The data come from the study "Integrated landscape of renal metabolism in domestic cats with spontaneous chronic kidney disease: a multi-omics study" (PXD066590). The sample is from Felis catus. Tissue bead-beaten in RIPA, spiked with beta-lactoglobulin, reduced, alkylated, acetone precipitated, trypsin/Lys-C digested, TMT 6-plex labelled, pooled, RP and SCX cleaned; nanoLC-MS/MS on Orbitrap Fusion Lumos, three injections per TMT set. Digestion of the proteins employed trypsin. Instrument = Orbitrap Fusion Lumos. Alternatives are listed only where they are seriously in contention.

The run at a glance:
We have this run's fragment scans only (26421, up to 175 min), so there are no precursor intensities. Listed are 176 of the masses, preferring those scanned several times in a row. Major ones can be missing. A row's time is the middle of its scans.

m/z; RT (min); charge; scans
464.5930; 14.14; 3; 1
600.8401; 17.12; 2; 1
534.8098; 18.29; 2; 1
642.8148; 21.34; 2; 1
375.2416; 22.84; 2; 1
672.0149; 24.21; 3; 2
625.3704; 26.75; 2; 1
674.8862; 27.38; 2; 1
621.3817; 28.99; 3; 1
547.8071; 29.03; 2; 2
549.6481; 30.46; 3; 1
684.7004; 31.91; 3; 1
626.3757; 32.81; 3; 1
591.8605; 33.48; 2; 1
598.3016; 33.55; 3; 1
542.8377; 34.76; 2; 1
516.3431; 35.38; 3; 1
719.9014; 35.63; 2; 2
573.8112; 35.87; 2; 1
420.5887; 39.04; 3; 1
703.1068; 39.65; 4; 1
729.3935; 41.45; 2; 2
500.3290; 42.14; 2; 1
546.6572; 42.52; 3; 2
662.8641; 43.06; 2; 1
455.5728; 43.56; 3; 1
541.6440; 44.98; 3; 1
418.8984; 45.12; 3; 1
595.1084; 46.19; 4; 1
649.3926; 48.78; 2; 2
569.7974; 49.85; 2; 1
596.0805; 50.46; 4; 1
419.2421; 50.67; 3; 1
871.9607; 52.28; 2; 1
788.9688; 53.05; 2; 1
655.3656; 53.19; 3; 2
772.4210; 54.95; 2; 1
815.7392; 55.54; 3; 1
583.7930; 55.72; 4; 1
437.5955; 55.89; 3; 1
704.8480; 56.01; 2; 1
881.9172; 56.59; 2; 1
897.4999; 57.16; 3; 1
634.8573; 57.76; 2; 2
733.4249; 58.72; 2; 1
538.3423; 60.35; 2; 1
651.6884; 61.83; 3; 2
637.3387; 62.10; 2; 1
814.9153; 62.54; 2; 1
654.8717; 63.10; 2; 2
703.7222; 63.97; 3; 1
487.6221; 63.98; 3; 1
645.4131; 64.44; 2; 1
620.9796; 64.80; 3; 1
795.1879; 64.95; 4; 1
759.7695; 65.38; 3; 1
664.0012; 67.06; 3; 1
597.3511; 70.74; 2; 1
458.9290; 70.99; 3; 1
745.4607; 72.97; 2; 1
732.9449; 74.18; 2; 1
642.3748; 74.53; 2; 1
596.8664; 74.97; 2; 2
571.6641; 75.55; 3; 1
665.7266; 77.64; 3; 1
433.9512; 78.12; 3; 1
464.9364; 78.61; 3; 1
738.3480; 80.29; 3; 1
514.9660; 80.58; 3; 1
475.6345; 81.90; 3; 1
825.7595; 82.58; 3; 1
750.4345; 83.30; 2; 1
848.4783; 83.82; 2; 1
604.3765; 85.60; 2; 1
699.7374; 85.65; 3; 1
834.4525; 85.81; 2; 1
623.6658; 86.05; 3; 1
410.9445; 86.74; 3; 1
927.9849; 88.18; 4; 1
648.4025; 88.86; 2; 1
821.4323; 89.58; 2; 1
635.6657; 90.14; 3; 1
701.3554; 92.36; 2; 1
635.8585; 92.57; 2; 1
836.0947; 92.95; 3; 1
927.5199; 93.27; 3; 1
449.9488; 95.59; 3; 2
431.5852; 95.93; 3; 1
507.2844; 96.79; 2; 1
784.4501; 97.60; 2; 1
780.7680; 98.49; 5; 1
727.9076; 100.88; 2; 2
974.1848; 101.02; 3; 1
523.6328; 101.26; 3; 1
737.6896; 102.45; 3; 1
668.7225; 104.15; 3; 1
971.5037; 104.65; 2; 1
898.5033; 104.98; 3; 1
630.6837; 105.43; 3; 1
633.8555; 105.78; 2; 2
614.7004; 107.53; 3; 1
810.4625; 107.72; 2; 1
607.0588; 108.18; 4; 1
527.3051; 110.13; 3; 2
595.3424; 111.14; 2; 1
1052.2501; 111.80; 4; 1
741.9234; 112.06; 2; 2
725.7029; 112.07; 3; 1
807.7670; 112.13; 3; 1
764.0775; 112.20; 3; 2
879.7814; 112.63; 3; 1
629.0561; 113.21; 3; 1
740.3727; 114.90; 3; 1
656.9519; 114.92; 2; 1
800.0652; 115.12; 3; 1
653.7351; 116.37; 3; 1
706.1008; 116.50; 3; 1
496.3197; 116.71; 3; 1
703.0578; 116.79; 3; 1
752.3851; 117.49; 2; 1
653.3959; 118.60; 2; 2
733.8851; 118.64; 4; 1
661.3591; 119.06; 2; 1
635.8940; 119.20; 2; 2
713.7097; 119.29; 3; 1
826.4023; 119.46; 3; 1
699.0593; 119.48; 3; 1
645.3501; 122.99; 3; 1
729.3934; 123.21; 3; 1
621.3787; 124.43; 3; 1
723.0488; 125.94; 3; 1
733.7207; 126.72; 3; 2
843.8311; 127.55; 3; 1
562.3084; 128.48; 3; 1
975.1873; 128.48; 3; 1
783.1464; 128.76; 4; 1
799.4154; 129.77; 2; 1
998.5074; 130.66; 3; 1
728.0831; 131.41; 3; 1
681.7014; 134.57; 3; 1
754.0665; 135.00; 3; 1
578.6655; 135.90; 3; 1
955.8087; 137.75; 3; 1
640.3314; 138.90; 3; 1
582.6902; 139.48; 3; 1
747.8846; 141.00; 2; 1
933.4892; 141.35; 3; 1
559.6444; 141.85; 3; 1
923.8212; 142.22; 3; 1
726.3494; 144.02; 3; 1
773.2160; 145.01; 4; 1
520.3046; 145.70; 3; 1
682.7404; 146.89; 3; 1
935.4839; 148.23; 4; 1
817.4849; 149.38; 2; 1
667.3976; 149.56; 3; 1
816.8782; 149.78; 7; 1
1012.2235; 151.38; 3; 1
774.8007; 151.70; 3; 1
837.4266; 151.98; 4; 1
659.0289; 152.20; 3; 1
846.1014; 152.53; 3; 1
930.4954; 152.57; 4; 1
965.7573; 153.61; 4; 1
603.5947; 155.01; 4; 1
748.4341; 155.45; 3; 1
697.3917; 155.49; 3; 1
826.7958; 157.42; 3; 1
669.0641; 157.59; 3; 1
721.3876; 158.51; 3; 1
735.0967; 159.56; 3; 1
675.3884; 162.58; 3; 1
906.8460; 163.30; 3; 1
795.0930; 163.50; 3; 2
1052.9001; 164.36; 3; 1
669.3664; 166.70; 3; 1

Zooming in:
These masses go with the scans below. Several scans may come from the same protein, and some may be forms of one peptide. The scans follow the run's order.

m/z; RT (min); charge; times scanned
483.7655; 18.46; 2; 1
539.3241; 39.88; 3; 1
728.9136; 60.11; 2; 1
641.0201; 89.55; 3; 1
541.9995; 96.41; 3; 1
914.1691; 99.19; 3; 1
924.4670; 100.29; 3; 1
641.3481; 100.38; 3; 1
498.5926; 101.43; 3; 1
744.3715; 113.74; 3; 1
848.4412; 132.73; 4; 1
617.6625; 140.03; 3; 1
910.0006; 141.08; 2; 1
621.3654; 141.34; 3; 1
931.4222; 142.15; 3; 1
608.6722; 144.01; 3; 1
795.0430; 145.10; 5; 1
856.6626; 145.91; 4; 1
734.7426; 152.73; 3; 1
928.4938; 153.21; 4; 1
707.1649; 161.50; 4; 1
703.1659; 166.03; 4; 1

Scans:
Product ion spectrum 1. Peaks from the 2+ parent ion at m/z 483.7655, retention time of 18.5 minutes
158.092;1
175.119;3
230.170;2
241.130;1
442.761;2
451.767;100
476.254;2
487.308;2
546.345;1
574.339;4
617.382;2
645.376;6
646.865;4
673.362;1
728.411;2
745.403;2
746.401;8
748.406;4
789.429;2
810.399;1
What each peak is: 451.767 (precursor-64(2+)), 645.376 (b5), 574.339 (b4), 175.119 (y1), 728.411 (b6-64), 230.170 (whole tag), 617.382 (a5), 487.308 (b3), 158.092 (y1-17), 546.345 (a4)
Putative peptide: [+229.1629]-GSLSAM[+15.9949]R
Probability: 0.90
Other candidates: none
Protein: DSBA-like thioredoxin domain-containing protein (GSTK1, A0ABI7Y9V5)

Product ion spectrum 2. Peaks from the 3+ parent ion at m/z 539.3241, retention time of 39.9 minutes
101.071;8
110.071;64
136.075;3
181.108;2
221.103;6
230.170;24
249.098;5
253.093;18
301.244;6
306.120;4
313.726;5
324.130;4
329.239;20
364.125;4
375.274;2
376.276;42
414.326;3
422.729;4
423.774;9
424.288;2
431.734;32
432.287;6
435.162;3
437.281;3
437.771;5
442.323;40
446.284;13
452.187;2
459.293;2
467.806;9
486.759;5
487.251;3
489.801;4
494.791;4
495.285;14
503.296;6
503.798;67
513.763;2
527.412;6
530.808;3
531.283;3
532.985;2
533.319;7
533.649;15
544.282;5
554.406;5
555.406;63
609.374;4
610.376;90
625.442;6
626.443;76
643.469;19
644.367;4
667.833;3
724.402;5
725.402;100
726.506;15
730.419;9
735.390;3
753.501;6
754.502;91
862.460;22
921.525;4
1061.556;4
What each peak is: 725.402 (y4), 754.502 (b5), 610.376 (y3), 626.443 (b4), 503.798 (b7(2+)), 110.071 (Imm-H), 555.406 (b3), 376.276 (y1), 442.323 (b2), 431.734 (y5(2+)), 230.170 (whole tag), 862.460 (y5), 329.239 (b1), 253.093 (internal HD), 533.649 (precursor-17(3+)), 726.506 (a5), 495.285 (b7-17(2+)), 446.284 (b6(2+)), 101.071 (Imm-Q), 533.319 (precursor-18(3+)), 527.412 (a3), 301.244 (a1), 486.759 (y6-18(2+)), 437.771 (b6-17(2+)), 1061.556 (y7), 644.367 (y9(2+)), 324.130 (internal HDA), 494.791 (b7-18(2+)), 422.729 (y5-18(2+)), 136.075 (Imm-Y), 530.808 (b8-17(2+)), 414.326 (a2), 437.281 (b6-18(2+)), 487.251 (y6-17(2+)), 531.283 (y7(2+)), 452.187 (internal AQHD)
Putative peptide: [+229.1629]-VLIAQHDAYK[+229.1629]
Probability: 0.99
Other candidates: none
Protein: Electron transfer flavoprotein subunit alpha, mitochondrial (ETFA, A0ABI7Y222)

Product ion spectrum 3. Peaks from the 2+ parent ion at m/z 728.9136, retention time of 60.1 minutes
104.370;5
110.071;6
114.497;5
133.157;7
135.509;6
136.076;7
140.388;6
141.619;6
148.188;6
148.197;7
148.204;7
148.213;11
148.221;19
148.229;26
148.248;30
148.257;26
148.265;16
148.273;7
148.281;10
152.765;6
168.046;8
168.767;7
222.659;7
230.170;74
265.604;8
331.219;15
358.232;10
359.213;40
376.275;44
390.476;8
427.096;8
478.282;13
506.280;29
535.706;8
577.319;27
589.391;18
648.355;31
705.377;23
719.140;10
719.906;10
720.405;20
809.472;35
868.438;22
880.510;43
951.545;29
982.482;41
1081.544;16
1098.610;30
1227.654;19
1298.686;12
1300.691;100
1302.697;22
What each peak is: 230.170 (whole tag), 376.275 (y1), 880.510 (y6), 982.482 (b7), 359.213 (b1), 809.472 (y5), 648.355 (b4), 1098.610 (y8), 506.280 (b2), 951.545 (y7), 577.319 (b3), 705.377 (b5), 868.438 (b6), 720.405 (precursor-17(2+)), 589.391 (y3), 1081.544 (b8), 331.219 (a1), 478.282 (a2), 719.906 (precursor-18(2+)), 136.076 (Imm-Y)
Putative peptide: [+229.1629]-EFAAGYNVK[+229.1629]
Probability: 0.99
Other candidates: none
Protein: Glutathione peroxidase (GPX4, A0A5Q5AQR1)

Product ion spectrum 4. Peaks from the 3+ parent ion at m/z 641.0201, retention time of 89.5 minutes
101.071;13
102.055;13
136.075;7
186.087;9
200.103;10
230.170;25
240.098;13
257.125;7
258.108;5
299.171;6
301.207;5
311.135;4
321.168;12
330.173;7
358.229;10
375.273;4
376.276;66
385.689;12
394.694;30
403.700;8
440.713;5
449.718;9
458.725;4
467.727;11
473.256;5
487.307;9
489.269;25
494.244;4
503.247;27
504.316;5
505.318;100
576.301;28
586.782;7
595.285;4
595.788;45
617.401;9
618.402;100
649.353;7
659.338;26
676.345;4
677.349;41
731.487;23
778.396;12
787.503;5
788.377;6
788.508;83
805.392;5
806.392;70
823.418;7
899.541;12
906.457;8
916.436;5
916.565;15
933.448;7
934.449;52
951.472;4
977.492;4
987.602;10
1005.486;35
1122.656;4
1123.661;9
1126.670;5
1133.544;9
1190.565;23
What each peak is: 505.318 (y2), 618.402 (y3), 788.508 (y5), 806.392 (b6), 376.276 (y1), 934.449 (b7), 677.349 (b5), 1005.486 (b8), 576.301 (b4), 659.338 (b5-18), 489.269 (b3), 230.170 (whole tag), 1190.565 (b10), 731.487 (y4), 916.565 (y6), 101.071 (Imm-Q), 240.098 (internal EQ-18), 102.055 (Imm-E), 778.396 (a6), 899.541 (y6-17), 200.103 (internal QA), 358.229 (b2), 987.602 (y7), 487.307 (y2-18), 186.087 (internal QG), 1133.544 (b9), 906.457 (a7), 257.125 (internal AQG), 649.353 (a5), 299.171 (internal QGL), 788.377 (b6-18), 258.108 (internal EQ), 916.436 (b7-18), 301.207 (b1), 977.492 (a8)
Putative peptide: [+229.1629]-AGMSTEQAQGLLEK[+229.1629]
Probability: 0.99
Other candidates: none
Protein: DSBA-like thioredoxin domain-containing protein (GSTK1, A0ABI7Y9V5)

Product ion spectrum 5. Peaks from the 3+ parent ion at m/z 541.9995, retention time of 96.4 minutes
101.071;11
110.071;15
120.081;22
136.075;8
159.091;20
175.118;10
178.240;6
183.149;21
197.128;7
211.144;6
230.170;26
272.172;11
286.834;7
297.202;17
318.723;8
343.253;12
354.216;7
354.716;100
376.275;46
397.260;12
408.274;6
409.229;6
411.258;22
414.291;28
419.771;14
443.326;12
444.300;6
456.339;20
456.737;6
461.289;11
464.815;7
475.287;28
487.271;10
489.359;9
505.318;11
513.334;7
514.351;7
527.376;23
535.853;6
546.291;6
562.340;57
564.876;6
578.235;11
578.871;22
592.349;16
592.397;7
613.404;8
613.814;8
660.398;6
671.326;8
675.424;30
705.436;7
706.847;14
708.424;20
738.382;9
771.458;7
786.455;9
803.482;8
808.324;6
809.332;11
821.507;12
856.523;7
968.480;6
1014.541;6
What each peak is: 354.716 (b4(2+)), 562.340 (y3), 376.275 (y1), 675.424 (y4), 475.287 (b6(2+)), 230.170 (whole tag), 411.258 (b5(2+)), 708.424 (b4), 456.339 (b2), 297.202 (b3(2+)), 110.071 (Imm-H), 821.507 (b5), 343.253 (b1), 505.318 (y2), 101.071 (Imm-Q), 786.455 (y5-17), 803.482 (y5)
Putative peptide: [+229.1629]-LLHDLQIGEK[+229.1629]
Probability: 0.99
Other candidates: none
Protein: RNA binding motif protein 25 (RBM25, A0ABI7ZGC1)

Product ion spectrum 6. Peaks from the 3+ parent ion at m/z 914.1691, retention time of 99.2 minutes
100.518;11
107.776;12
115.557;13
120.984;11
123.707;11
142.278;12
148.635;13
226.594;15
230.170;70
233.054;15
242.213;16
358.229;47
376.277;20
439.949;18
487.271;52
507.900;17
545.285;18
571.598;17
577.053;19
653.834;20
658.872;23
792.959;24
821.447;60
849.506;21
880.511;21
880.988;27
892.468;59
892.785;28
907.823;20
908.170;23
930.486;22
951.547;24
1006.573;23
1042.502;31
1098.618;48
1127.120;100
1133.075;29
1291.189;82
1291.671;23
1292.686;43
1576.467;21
What each peak is: 1127.120 (y17(2+)), 230.170 (whole tag), 821.447 (b11(2+)), 487.271 (b2), 1098.618 (y8), 358.229 (b1), 1042.502 (b8), 1133.075 (b17(2+)), 792.959 (y10(2+)), 951.547 (y7), 908.170 (precursor-17(3+)), 1006.573 (y14(2+)), 880.511 (y6), 849.506 (y11(2+)), 376.277 (y1), 907.823 (precursor-18(3+))
Putative peptide: [+229.1629]-QEPGSNAEIK[+229.1629]EFAAGYNVK[+229.1629] picked at isotope +1
Probability: 0.99
Other candidates: none
Protein: Glutathione peroxidase (GPX4, A0A5Q5AQR1)

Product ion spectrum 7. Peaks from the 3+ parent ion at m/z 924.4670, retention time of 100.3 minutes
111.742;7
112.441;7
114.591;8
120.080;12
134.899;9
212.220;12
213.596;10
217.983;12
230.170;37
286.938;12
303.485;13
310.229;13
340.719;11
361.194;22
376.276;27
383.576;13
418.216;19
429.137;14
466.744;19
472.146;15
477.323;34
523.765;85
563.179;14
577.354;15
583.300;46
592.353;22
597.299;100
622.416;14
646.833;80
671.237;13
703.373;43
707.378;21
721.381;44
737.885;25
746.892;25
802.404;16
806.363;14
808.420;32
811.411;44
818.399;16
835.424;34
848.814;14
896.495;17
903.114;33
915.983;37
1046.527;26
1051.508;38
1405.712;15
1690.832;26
What each peak is: 597.299 (b8(2+)), 523.765 (b7(2+)), 646.833 (b9(2+)), 721.381 (b4), 811.411 (b12(2+)), 703.373 (b10(2+)), 1051.508 (y7), 230.170 (whole tag), 835.424 (b5), 477.323 (y2), 808.420 (y5), 376.276 (y1), 1046.527 (b7), 746.892 (b11(2+)), 737.885 (b11-18(2+)), 592.353 (y3), 361.194 (b4(2+)), 707.378 (y4), 418.216 (b5(2+)), 466.744 (b6(2+)), 802.404 (b12-18(2+)), 818.399 (b5-17), 120.080 (Imm-F)
Putative peptide: [+229.1629]-RGYDNPNFVLSEVNETDDTK[+229.1629]
Probability: 0.99
Other candidates: none
Protein: Potassium inwardly rectifying channel subfamily J member 1 (KCNJ1, A0ABI7YRM2)

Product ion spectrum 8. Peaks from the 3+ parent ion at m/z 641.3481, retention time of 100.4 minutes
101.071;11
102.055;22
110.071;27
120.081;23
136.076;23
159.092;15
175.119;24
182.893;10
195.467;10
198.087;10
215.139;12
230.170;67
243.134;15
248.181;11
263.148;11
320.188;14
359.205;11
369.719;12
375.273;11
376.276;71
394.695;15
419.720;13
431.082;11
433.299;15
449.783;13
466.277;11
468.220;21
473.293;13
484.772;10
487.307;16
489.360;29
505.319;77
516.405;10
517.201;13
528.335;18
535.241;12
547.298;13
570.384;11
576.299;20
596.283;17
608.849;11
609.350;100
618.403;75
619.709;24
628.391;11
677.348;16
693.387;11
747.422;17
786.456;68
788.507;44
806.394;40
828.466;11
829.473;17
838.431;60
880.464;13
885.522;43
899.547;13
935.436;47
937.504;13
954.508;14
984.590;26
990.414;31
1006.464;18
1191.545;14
Relative to scan 4, the neutral mass is about 0.98 Da heavier. Shared peaks include scan 4's b4, b5, b6, y1, y2, y3 and y5. Shifted by that mass: scan 4's b7 to 935.436, b8 to 1006.464, b10 to 1191.545.
What each peak is: 505.319 (y2), 618.403 (y3), 376.276 (y1), 230.170 (whole tag), 935.436 (b7), 788.507 (y5), 806.394 (b6), 102.055 (Imm-E), 576.299 (b4), 1006.464 (b8), 677.348 (b5), 487.307 (y2-18), 1191.545 (b10), 449.783 (y6-18(2+)), 899.547 (y6-17), 101.071 (Imm-Q)
Putative peptide: [+229.1629]-AGMSTEQ[+0.9840]AQGLLEK[+229.1629]
Probability: 0.99
Other candidates: none
Protein: DSBA-like thioredoxin domain-containing protein (GSTK1, A0ABI7Y9V5)

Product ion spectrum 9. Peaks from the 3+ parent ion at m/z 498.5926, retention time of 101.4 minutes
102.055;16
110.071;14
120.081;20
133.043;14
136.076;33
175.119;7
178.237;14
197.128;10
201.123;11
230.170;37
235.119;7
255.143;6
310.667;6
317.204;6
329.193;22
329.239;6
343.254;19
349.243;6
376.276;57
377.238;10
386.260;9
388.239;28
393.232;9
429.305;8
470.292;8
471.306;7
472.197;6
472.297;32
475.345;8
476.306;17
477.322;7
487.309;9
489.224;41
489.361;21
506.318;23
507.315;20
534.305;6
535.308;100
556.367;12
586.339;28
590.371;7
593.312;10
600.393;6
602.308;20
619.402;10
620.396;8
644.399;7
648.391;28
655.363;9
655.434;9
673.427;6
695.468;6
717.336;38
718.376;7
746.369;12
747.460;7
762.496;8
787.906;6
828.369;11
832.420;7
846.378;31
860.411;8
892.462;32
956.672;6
What each peak is: 535.308 (b3), 489.224 (y4), 717.336 (y6), 230.170 (whole tag), 892.462 (b6), 846.378 (y7), 388.239 (b2), 648.391 (b4), 329.193 (y3), 507.315 (a3), 120.081 (Imm-F), 602.308 (y5), 102.055 (Imm-E), 133.043 (Imm-C(cam)), 828.369 (y7-18), 620.396 (a4), 175.119 (y1), 472.197 (y4-17), 317.204 (b1), 255.143 (y2-17)
Putative peptide: [+229.1629]-SAFIEDLC[+57.0215]GPR
Probability: 0.99
Other candidates: none
Protein: Extracellular matrix protein 1 (ECM1, A0ABI7ZTE5)

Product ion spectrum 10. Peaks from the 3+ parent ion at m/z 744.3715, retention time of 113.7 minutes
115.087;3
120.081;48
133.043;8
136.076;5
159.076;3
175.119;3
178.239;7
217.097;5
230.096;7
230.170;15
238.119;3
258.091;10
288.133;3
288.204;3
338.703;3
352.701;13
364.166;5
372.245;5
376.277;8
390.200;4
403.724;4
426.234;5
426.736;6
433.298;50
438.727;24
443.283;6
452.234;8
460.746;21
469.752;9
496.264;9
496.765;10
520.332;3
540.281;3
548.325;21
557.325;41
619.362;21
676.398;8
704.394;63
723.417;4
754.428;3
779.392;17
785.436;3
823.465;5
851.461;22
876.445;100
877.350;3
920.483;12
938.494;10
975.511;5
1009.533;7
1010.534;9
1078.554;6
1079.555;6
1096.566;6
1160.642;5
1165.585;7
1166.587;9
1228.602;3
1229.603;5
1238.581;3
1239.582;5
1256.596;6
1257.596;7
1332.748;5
What each peak is: 876.445 (y6), 704.394 (b5), 433.298 (y2), 120.081 (Imm-F), 557.325 (b4), 438.727 (y6(2+)), 851.461 (b6), 619.362 (y4), 548.325 (y3), 779.392 (y5), 230.170 (whole tag), 920.483 (b7-18), 258.091 (internal PC[+57.0215]), 938.494 (b7), 376.277 (y1), 676.398 (a5), 133.043 (Imm-C(cam)), 230.096 (internal PC[+57.0215]-28), 1257.596 (b10+i), 1009.533 (b8), 1079.555 (b9-18+i), 1078.554 (b9-18), 1256.596 (b10), 1096.566 (b9), 443.283 (b3), 975.511 (y7), 372.245 (b2), 823.465 (a6), 390.200 (y5(2+)), 1228.602 (a10), 1238.581 (b10-18), 159.076 (internal SA)
Putative peptide: [+229.1629]-AAANFFSASC[+57.0215]VPC[+57.0215]ADGK[+229.1629]
Probability: 0.99
Other candidates: none
Protein: Lactotransferrin (LTF, A0ABI7ZHK1)

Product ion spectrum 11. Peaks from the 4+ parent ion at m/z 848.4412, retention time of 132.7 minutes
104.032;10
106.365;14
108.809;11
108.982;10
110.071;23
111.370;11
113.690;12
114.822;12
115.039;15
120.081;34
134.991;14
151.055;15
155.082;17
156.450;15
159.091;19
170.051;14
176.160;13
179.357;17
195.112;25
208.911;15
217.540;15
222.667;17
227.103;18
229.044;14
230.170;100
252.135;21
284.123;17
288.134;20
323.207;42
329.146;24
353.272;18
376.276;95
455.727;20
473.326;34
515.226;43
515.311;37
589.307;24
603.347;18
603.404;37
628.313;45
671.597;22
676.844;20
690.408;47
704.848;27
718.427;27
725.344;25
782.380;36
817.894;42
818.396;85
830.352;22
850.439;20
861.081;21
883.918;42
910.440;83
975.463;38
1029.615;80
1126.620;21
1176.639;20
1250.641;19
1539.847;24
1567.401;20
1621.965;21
What each peak is: 230.170 (whole tag), 376.276 (y1), 818.396 (b14(2+)+i), 910.440 (b6), 1029.615 (y7), 690.408 (y11(2+)), 817.894 (b14(2+)), 603.404 (y3), 515.311 (y7(2+)), 782.380 (b5), 120.081 (Imm-F), 718.427 (y4), 704.848 (b12(2+)), 589.307 (b9(2+)), 329.146 (internal SSGP), 110.071 (Imm-H), 252.135 (internal PPG), 455.727 (b6(2+)), 284.123 (internal GPE)
Putative peptide: [+229.1629]-AC[+57.0215]PSHQPGISSGPEMPFPPGVPTLDNIK[+229.1629] picked at isotope +2
Probability: 0.90
Other candidates: none
Protein: Extracellular matrix protein 1 (ECM1, A0ABI7ZTE5)

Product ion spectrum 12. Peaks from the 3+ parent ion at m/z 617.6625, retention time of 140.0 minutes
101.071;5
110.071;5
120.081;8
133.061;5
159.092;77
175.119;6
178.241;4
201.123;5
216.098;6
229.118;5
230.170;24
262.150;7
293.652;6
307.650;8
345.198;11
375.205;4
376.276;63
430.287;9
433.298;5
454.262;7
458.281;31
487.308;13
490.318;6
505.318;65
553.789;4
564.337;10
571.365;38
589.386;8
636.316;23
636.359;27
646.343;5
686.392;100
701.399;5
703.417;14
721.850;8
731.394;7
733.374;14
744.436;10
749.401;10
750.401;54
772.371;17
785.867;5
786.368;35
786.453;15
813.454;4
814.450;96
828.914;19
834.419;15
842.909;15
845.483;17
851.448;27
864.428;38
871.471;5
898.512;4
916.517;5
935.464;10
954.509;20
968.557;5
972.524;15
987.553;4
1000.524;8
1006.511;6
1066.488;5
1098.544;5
What each peak is: 686.392 (b4), 814.450 (b5), 159.092 (Imm-W), 505.318 (y2), 376.276 (y1), 750.401 (y4), 571.365 (b3), 458.281 (b2), 636.359 (y3), 851.448 (y5), 230.170 (whole tag), 786.453 (a5), 834.419 (y5-17), 733.374 (y4-17), 487.308 (y2-18), 345.198 (b1), 430.287 (a2), 1000.524 (b6), 216.098 (internal TN), 229.118 (internal LD), 201.123 (internal LD-28), 101.071 (Imm-Q)
Putative peptide: [+229.1629]-DILDQWTNMEK[+229.1629]
Probability: 0.99
Other candidates: none
Protein: medium-chain acyl-CoA ligase (ACSM3, A0ABI7Z0V5)

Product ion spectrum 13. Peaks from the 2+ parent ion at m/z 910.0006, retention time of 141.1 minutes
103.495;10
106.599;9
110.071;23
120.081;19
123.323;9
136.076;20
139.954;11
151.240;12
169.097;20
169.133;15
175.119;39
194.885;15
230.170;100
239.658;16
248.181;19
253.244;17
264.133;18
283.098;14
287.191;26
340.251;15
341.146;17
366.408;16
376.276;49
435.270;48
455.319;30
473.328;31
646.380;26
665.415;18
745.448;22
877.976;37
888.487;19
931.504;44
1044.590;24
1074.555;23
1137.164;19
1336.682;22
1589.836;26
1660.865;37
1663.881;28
What each peak is: 230.170 (whole tag), 435.270 (y3), 931.504 (b7), 175.119 (y1), 455.319 (a3), 646.380 (b4), 287.191 (b1), 1044.590 (b8), 1074.555 (y9), 745.448 (b5), 1336.682 (y11), 136.076 (Imm-Y), 888.487 (y7), 120.081 (Imm-F), 341.146 (internal PQD)
Putative peptide: [+229.1629]-GPVYVGELPQDFLR
Probability: 0.99
Other candidates: none
Protein: Toll interacting protein (TOLLIP, A0ABI7W756)

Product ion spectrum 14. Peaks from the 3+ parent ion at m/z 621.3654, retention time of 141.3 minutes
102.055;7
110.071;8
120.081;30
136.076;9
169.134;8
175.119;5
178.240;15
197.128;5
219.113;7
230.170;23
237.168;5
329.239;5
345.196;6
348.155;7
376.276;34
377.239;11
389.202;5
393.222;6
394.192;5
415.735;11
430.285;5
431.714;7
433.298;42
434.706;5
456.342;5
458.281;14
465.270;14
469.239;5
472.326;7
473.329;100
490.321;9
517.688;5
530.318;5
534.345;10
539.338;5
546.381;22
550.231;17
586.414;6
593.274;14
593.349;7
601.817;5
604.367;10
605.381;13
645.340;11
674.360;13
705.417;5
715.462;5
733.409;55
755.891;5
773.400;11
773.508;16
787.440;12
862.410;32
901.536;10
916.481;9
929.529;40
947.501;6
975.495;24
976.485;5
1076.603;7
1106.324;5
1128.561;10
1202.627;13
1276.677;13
What each peak is: 473.329 (y2), 733.409 (b4), 929.529 (b6), 376.276 (y1), 120.081 (Imm-F), 230.170 (whole tag), 458.281 (y6-18(2+)), 1276.677 (b9), 604.367 (b3), 901.536 (a6), 1076.603 (b7), 348.155 (internal FAE), 102.055 (Imm-E), 586.414 (y3), 329.239 (b1), 237.168 (y2(2+)), 715.462 (y4), 705.417 (a4)
Putative peptide: [+229.1629]-VFQEPVFAEIPK[+229.1629]
Probability: 0.99
Other candidates: none
Protein: Cathepsin L1 (LOC101086605, A0ABI7WP54)
Probable co-eluting peptide: [+229.1629]-TIDDLEETLASAK[+229.1629]/3 at m/z 622.02, with 534.345 (y3), 605.381 (y4), 674.360 (b4), 787.440 (b5), 916.481 (b6)

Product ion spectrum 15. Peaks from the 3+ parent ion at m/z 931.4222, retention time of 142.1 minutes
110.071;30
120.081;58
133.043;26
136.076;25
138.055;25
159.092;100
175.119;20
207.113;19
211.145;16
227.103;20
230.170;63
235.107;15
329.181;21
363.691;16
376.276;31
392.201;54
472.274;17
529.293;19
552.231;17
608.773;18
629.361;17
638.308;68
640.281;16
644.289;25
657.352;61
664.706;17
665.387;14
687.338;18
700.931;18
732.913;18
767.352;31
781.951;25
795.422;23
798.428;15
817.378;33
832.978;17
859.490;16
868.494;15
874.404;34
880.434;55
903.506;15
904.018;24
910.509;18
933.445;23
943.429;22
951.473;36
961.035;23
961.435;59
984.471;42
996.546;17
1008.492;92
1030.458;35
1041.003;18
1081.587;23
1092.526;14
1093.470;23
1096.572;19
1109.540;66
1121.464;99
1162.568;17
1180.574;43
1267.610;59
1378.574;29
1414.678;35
What each peak is: 159.092 (Imm-W), 1121.464 (b8), 1008.492 (y9), 638.308 (y5), 1109.540 (y10), 230.170 (whole tag), 657.352 (b4), 1267.610 (y12), 961.435 (b7), 120.081 (Imm-F), 880.434 (y7), 1180.574 (y11), 951.473 (y8), 1414.678 (y13), 874.404 (b6), 817.378 (b5), 767.352 (y6), 1378.574 (b10), 133.043 (Imm-C(cam)), 933.445 (a7), 1093.470 (a8), 943.429 (b7-18), 175.119 (y1), 207.113 (internal FS-28), 529.293 (b3), 1162.568 (y11-18), 472.274 (b2), 235.107 (internal FS)
Putative peptide: [+229.1629]-NQGQC[+57.0215]GSC[+57.0215]WAFSATGALEGQMFR
Probability: 0.99
Other candidates: none
Protein: Cathepsin L1 (LOC101086605, A0ABI7WP54)

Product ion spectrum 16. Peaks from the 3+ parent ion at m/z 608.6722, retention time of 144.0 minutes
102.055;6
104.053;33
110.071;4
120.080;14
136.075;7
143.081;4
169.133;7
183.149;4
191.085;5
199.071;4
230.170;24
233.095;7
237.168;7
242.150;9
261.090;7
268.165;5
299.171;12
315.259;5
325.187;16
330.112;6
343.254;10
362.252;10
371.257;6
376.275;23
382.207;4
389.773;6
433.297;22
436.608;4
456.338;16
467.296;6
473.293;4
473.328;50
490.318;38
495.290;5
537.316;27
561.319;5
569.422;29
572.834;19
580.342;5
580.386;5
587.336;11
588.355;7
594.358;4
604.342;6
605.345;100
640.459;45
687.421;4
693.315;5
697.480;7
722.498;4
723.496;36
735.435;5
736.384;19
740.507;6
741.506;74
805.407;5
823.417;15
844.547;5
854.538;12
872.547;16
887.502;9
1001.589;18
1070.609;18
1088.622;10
What each peak is: none made
Putative peptide: unassigned

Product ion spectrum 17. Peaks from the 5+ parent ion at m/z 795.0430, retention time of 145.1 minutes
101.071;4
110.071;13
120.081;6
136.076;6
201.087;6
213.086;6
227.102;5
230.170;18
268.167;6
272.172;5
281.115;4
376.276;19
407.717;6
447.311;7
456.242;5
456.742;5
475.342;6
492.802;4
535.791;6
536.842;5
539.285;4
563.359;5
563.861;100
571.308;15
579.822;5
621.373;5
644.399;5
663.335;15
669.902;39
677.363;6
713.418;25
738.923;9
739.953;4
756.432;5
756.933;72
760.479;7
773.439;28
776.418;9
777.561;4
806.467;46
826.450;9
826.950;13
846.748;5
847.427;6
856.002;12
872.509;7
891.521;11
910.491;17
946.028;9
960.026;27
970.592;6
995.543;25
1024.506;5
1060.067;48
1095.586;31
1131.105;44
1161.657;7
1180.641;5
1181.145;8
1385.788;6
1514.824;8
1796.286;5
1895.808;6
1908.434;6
What each peak is: 563.861 (y8(2+)), 756.933 (y12(2+)), 1060.067 (b18(2+)), 806.467 (y13(2+)), 1131.105 (b20(2+)), 669.902 (y10(2+)), 1095.586 (b19(2+)), 773.439 (b5), 960.026 (b16(2+)), 713.418 (y11(2+)), 995.543 (b17(2+)), 376.276 (y1), 230.170 (whole tag), 910.491 (b15(2+)), 110.071 (Imm-H), 826.950 (b13(2+)+i), 856.002 (y14(2+)), 891.521 (y15(2+)), 826.450 (b13(2+)), 1514.824 (b12), 1181.145 (b21(2+)+i), 872.509 (b6), 760.479 (y5), 213.086 (internal PD), 475.342 (y2), 201.087 (internal AE), 120.081 (Imm-F), 268.167 (internal PAV), 1385.788 (b11), 644.399 (b4), 1180.641 (b21(2+)), 621.373 (y9(2+)), 539.285 (internal PAVAEA)
Putative peptide: [+229.1629]-IGPFEVESALIEHPAVAEAAVVSSPDPIRGEVVK[+229.1629]
Probability: 0.99
Other candidates: none
Protein: medium-chain acyl-CoA ligase (ACSM3, A0ABI7Z0V5)

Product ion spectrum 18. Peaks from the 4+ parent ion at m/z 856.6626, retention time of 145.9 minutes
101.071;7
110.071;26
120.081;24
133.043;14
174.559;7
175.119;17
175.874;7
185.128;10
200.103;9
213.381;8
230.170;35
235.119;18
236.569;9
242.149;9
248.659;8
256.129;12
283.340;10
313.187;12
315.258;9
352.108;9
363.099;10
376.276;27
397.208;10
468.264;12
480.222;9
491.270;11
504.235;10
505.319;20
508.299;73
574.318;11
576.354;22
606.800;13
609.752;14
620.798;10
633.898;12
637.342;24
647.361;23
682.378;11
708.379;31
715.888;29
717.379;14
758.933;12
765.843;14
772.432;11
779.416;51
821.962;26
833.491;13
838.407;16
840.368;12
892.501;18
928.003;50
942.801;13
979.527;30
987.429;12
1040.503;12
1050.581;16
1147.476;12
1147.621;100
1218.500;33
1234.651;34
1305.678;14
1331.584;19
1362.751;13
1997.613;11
What each peak is: 1147.621 (y11), 508.299 (y4), 779.416 (y7), 1234.651 (y12), 1218.500 (b10), 708.379 (y6), 979.527 (y9), 110.071 (Imm-H), 637.342 (y5), 120.081 (Imm-F), 1331.584 (b11), 235.119 (internal PH), 892.501 (y8), 175.119 (y1), 1050.581 (y10), 765.843 (b13(2+)), 609.752 (b10(2+)), 133.043 (Imm-C(cam)), 1305.678 (y13), 1147.476 (b9), 987.429 (b8), 840.368 (b7), 256.129 (internal ASP), 313.187 (internal ALQ), 574.318 (y11(2+)), 491.270 (y4-17), 185.128 (internal AL), 363.099 (internal DSC[+57.0215]), 242.149 (internal LQ), 480.222 (internal DNLH), 200.103 (internal QA), 101.071 (Imm-Q)
Putative peptide: LDNLHSC[+57.0215]FC[+57.0215]ALQALIDSC[+57.0215]ASPASLAAEPHVR
Probability: 0.99
Other candidates: none
Protein: Aspartyl aminopeptidase (DNPEP, A0ABI7XXC0)

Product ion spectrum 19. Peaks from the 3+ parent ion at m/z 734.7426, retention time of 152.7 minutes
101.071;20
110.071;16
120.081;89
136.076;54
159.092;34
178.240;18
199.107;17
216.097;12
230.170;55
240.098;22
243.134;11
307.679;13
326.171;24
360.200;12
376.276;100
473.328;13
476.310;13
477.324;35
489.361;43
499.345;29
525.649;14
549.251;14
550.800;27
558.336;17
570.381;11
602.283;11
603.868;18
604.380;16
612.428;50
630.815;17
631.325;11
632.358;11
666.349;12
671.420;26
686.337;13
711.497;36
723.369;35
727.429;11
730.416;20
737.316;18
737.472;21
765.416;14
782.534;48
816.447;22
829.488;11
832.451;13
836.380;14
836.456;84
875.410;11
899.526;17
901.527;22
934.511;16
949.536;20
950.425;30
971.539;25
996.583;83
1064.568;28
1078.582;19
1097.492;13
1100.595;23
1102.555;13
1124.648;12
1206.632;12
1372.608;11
What each peak is: 120.081 (Imm-F), 836.456 (b5), 996.583 (y10), 230.170 (whole tag), 723.369 (b4), 671.420 (y7), 326.171 (internal PEV), 949.536 (b6), 101.071 (Imm-Q), 1078.582 (b7), 558.336 (y6), 899.526 (y9), 476.310 (b2), 1124.648 (y11), 1206.632 (b8), 360.200 (y4)
Putative peptide: [+229.1629]-FVSC[+57.0215]LLEQPEVLVVGAGR
Probability: 0.99
Other candidates: none
Protein: Rab3 GTPase-activating protein catalytic subunit (RAB3GAP1, A0ABI7YCG6)
Probable co-eluting peptide: [+229.1629]-GLVLVAFSQYLQQC[+57.0215]PFEDHVK[+229.1629]/4 at m/z 734.90, with 376.276 (y1), 499.345 (b3), 612.428 (b4), 711.497 (b5), 727.429 (y4), 782.534 (b6), 1100.595 (y7)

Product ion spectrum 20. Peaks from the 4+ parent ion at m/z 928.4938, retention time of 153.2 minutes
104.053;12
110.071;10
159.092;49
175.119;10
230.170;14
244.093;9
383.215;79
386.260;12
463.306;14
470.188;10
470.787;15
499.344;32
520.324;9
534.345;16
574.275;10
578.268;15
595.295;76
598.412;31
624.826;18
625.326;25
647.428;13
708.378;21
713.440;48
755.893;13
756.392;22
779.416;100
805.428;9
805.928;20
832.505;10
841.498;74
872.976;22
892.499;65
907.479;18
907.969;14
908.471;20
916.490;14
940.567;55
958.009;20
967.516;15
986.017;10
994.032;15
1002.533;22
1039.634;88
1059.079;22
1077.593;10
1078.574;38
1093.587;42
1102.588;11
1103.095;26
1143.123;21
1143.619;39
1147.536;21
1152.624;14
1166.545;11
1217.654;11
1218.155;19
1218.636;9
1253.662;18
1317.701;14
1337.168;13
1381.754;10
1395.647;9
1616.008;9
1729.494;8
What each peak is: 779.416 (y7), 1039.634 (b8), 383.215 (y3), 595.295 (y5), 841.498 (b6), 892.499 (y8), 940.567 (b7), 159.092 (Imm-W), 713.440 (b5), 1093.587 (b19-18(2+)), 1143.619 (b20-17(2+)), 1078.574 (y9), 499.344 (b3), 598.412 (b4), 1103.095 (b19(2+)+i), 1059.079 (b18(2+)), 1002.533 (b17(2+)), 872.976 (b14(2+)), 1143.123 (b20-18(2+)), 708.378 (y6), 958.009 (b16-18(2+)), 1218.155 (b21(2+)+i), 907.479 (b15-18(2+)), 578.268 (y5-17), 230.170 (whole tag), 916.490 (b15(2+)), 104.053 (Imm-M), 386.260 (b2), 1217.654 (b21(2+)), 1102.588 (b19(2+)), 110.071 (Imm-H), 470.188 (internal PEDQ), 175.119 (y1), 244.093 (internal DQ)
Putative peptide: [+229.1629]-VGIVDQVVPEDQVHSTALSVMAQWLAIPDHAR
Probability: 0.99
Other candidates: none
Protein: Enoyl-CoA delta isomerase 1 (ECI1, A0ABI7WFY7)

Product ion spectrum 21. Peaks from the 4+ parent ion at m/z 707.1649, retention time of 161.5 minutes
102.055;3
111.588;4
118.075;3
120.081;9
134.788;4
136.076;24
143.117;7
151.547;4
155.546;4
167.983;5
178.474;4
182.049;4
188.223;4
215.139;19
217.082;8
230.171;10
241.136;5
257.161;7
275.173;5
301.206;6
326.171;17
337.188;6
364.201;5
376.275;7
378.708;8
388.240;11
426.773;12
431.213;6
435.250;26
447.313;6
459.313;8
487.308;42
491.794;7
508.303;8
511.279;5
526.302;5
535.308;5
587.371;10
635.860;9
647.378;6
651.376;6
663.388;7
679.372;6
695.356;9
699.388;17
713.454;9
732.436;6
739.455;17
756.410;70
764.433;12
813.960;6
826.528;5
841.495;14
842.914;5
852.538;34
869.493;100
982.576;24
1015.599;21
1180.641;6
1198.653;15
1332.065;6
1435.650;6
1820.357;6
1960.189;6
What each peak is: 852.538 (b6), 136.076 (Imm-Y), 1015.599 (b7), 739.455 (b5), 764.433 (y13(2+)), 587.371 (y4-64), 230.171 (whole tag), 635.860 (y10(2+)), 459.313 (y2-64), 376.275 (y1), 647.378 (y11-64(2+)), 679.372 (y11(2+)), 651.376 (y4), 813.960 (y14(2+)), 102.055 (Imm-E)
Putative peptide: [+229.1629]-IVAPELYIAVGISGAIQHLAGM[+15.9949]K[+229.1629]
Probability: 0.90
Other candidates: none
Protein: Electron transfer flavoprotein subunit alpha, mitochondrial (ETFA, A0ABI7Y222)

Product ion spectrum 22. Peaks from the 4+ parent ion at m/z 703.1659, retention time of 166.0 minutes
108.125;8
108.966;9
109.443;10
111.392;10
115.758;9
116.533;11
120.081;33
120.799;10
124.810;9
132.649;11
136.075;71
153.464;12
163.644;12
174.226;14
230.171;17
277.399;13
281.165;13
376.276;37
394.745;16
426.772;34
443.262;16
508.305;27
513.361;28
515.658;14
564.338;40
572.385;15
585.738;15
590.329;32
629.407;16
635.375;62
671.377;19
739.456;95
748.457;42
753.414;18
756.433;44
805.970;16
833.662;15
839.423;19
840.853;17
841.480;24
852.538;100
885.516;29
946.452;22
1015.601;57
Against scan 21, this peptide measures about 16.00 Da lighter. The peaks in common include scan 21's b5, b6, b7 and y1. Shifted by that mass, divided by the ion's charge: that scan's y4 to 635.375, y11(2+) to 671.377, y13(2+) to 756.433, y14(2+) to 805.970.
What each peak is: 852.538 (b6), 739.456 (b5), 136.075 (Imm-Y), 635.375 (y4), 1015.601 (b7), 756.433 (y13(2+)), 748.457 (y5), 564.338 (y3), 376.276 (y1), 885.516 (y6), 513.361 (b3), 841.480 (y15(2+)), 671.377 (y11(2+)), 230.171 (whole tag), 443.262 (y6(2+)), 805.970 (y14(2+))
Putative peptide: [+229.1629]-IVAPELYIAVGISGAIQHLAGMK[+229.1629]
Probability: 0.99
Other candidates: none
Protein: Electron transfer flavoprotein subunit alpha, mitochondrial (ETFA, A0ABI7Y222)

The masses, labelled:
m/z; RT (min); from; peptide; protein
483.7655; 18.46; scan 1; [+229.1629]-GSLSAM[+15.9949]R; GSTK1
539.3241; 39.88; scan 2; [+229.1629]-VLIAQHDAYK[+229.1629]; ETFA
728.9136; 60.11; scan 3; [+229.1629]-EFAAGYNVK[+229.1629]; GPX4
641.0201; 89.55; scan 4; [+229.1629]-AGMSTEQAQGLLEK[+229.1629]; GSTK1
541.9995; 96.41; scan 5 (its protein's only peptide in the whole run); [+229.1629]-LLHDLQIGEK[+229.1629]; RBM25 (rests on one peptide)
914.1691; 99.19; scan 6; [+229.1629]-QEPGSNAEIK[+229.1629]EFAAGYNVK[+229.1629] picked at isotope +1; GPX4
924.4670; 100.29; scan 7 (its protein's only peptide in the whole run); [+229.1629]-RGYDNPNFVLSEVNETDDTK[+229.1629]; KCNJ1 (rests on one peptide)
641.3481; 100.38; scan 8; [+229.1629]-AGMSTEQ[+0.9840]AQGLLEK[+229.1629]; GSTK1
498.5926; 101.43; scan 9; [+229.1629]-SAFIEDLC[+57.0215]GPR; ECM1
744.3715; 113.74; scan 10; [+229.1629]-AAANFFSASC[+57.0215]VPC[+57.0215]ADGK[+229.1629]; LTF
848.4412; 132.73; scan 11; [+229.1629]-AC[+57.0215]PSHQPGISSGPEMPFPPGVPTLDNIK[+229.1629] picked at isotope +2; ECM1
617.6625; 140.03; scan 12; [+229.1629]-DILDQWTNMEK[+229.1629]; ACSM3
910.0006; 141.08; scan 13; [+229.1629]-GPVYVGELPQDFLR; TOLLIP
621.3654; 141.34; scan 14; [+229.1629]-VFQEPVFAEIPK[+229.1629]; Cathepsin L1 (A0ABI7WP54)
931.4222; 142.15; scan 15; [+229.1629]-NQGQC[+57.0215]GSC[+57.0215]WAFSATGALEGQMFR; Cathepsin L1 (A0ABI7WP54)
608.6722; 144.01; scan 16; unlabelled; -
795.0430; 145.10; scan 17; [+229.1629]-IGPFEVESALIEHPAVAEAAVVSSPDPIRGEVVK[+229.1629]; ACSM3
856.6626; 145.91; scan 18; LDNLHSC[+57.0215]FC[+57.0215]ALQALIDSC[+57.0215]ASPASLAAEPHVR; DNPEP
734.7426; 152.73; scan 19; [+229.1629]-FVSC[+57.0215]LLEQPEVLVVGAGR; RAB3GAP1
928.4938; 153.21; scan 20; [+229.1629]-VGIVDQVVPEDQVHSTALSVMAQWLAIPDHAR; ECI1
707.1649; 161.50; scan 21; [+229.1629]-IVAPELYIAVGISGAIQHLAGM[+15.9949]K[+229.1629]; ETFA
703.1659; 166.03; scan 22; [+229.1629]-IVAPELYIAVGISGAIQHLAGMK[+229.1629]; ETFA

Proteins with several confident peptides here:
- Scans 1, 4 and 8: 2 peptides of DSBA-like thioredoxin domain-containing protein (GSTK1, A0ABI7Y9V5). These scans cover residues 95-101 and 145-158 of its 437 residues.
- Scans 2, 21 and 22: 2 peptides of Electron transfer flavoprotein subunit alpha, mitochondrial (ETFA, A0ABI7Y222). These scans cover residues 161-170 and 354-376 of its 418 residues.
- Scans 3 and 6: 2 peptides of Glutathione peroxidase (GPX4, A0A5Q5AQR1). These scans cover residues 66-84 of its 152 residues.
- Scans 9 and 11: 2 peptides of Extracellular matrix protein 1 (ECM1, A0ABI7ZTE5). These scans cover residues 271-298 and 454-464 of its 528 residues.
- Scans 12 and 17: 2 peptides of medium-chain acyl-CoA ligase (ACSM3, A0ABI7Z0V5). These scans cover residues 63-73 and 488-521 of its 586 residues.
- Scans 14 and 15: 2 peptides of Cathepsin L1 (LOC101086605, A0ABI7WP54). These scans cover residues 105-116 and 131-153 of its 355 residues.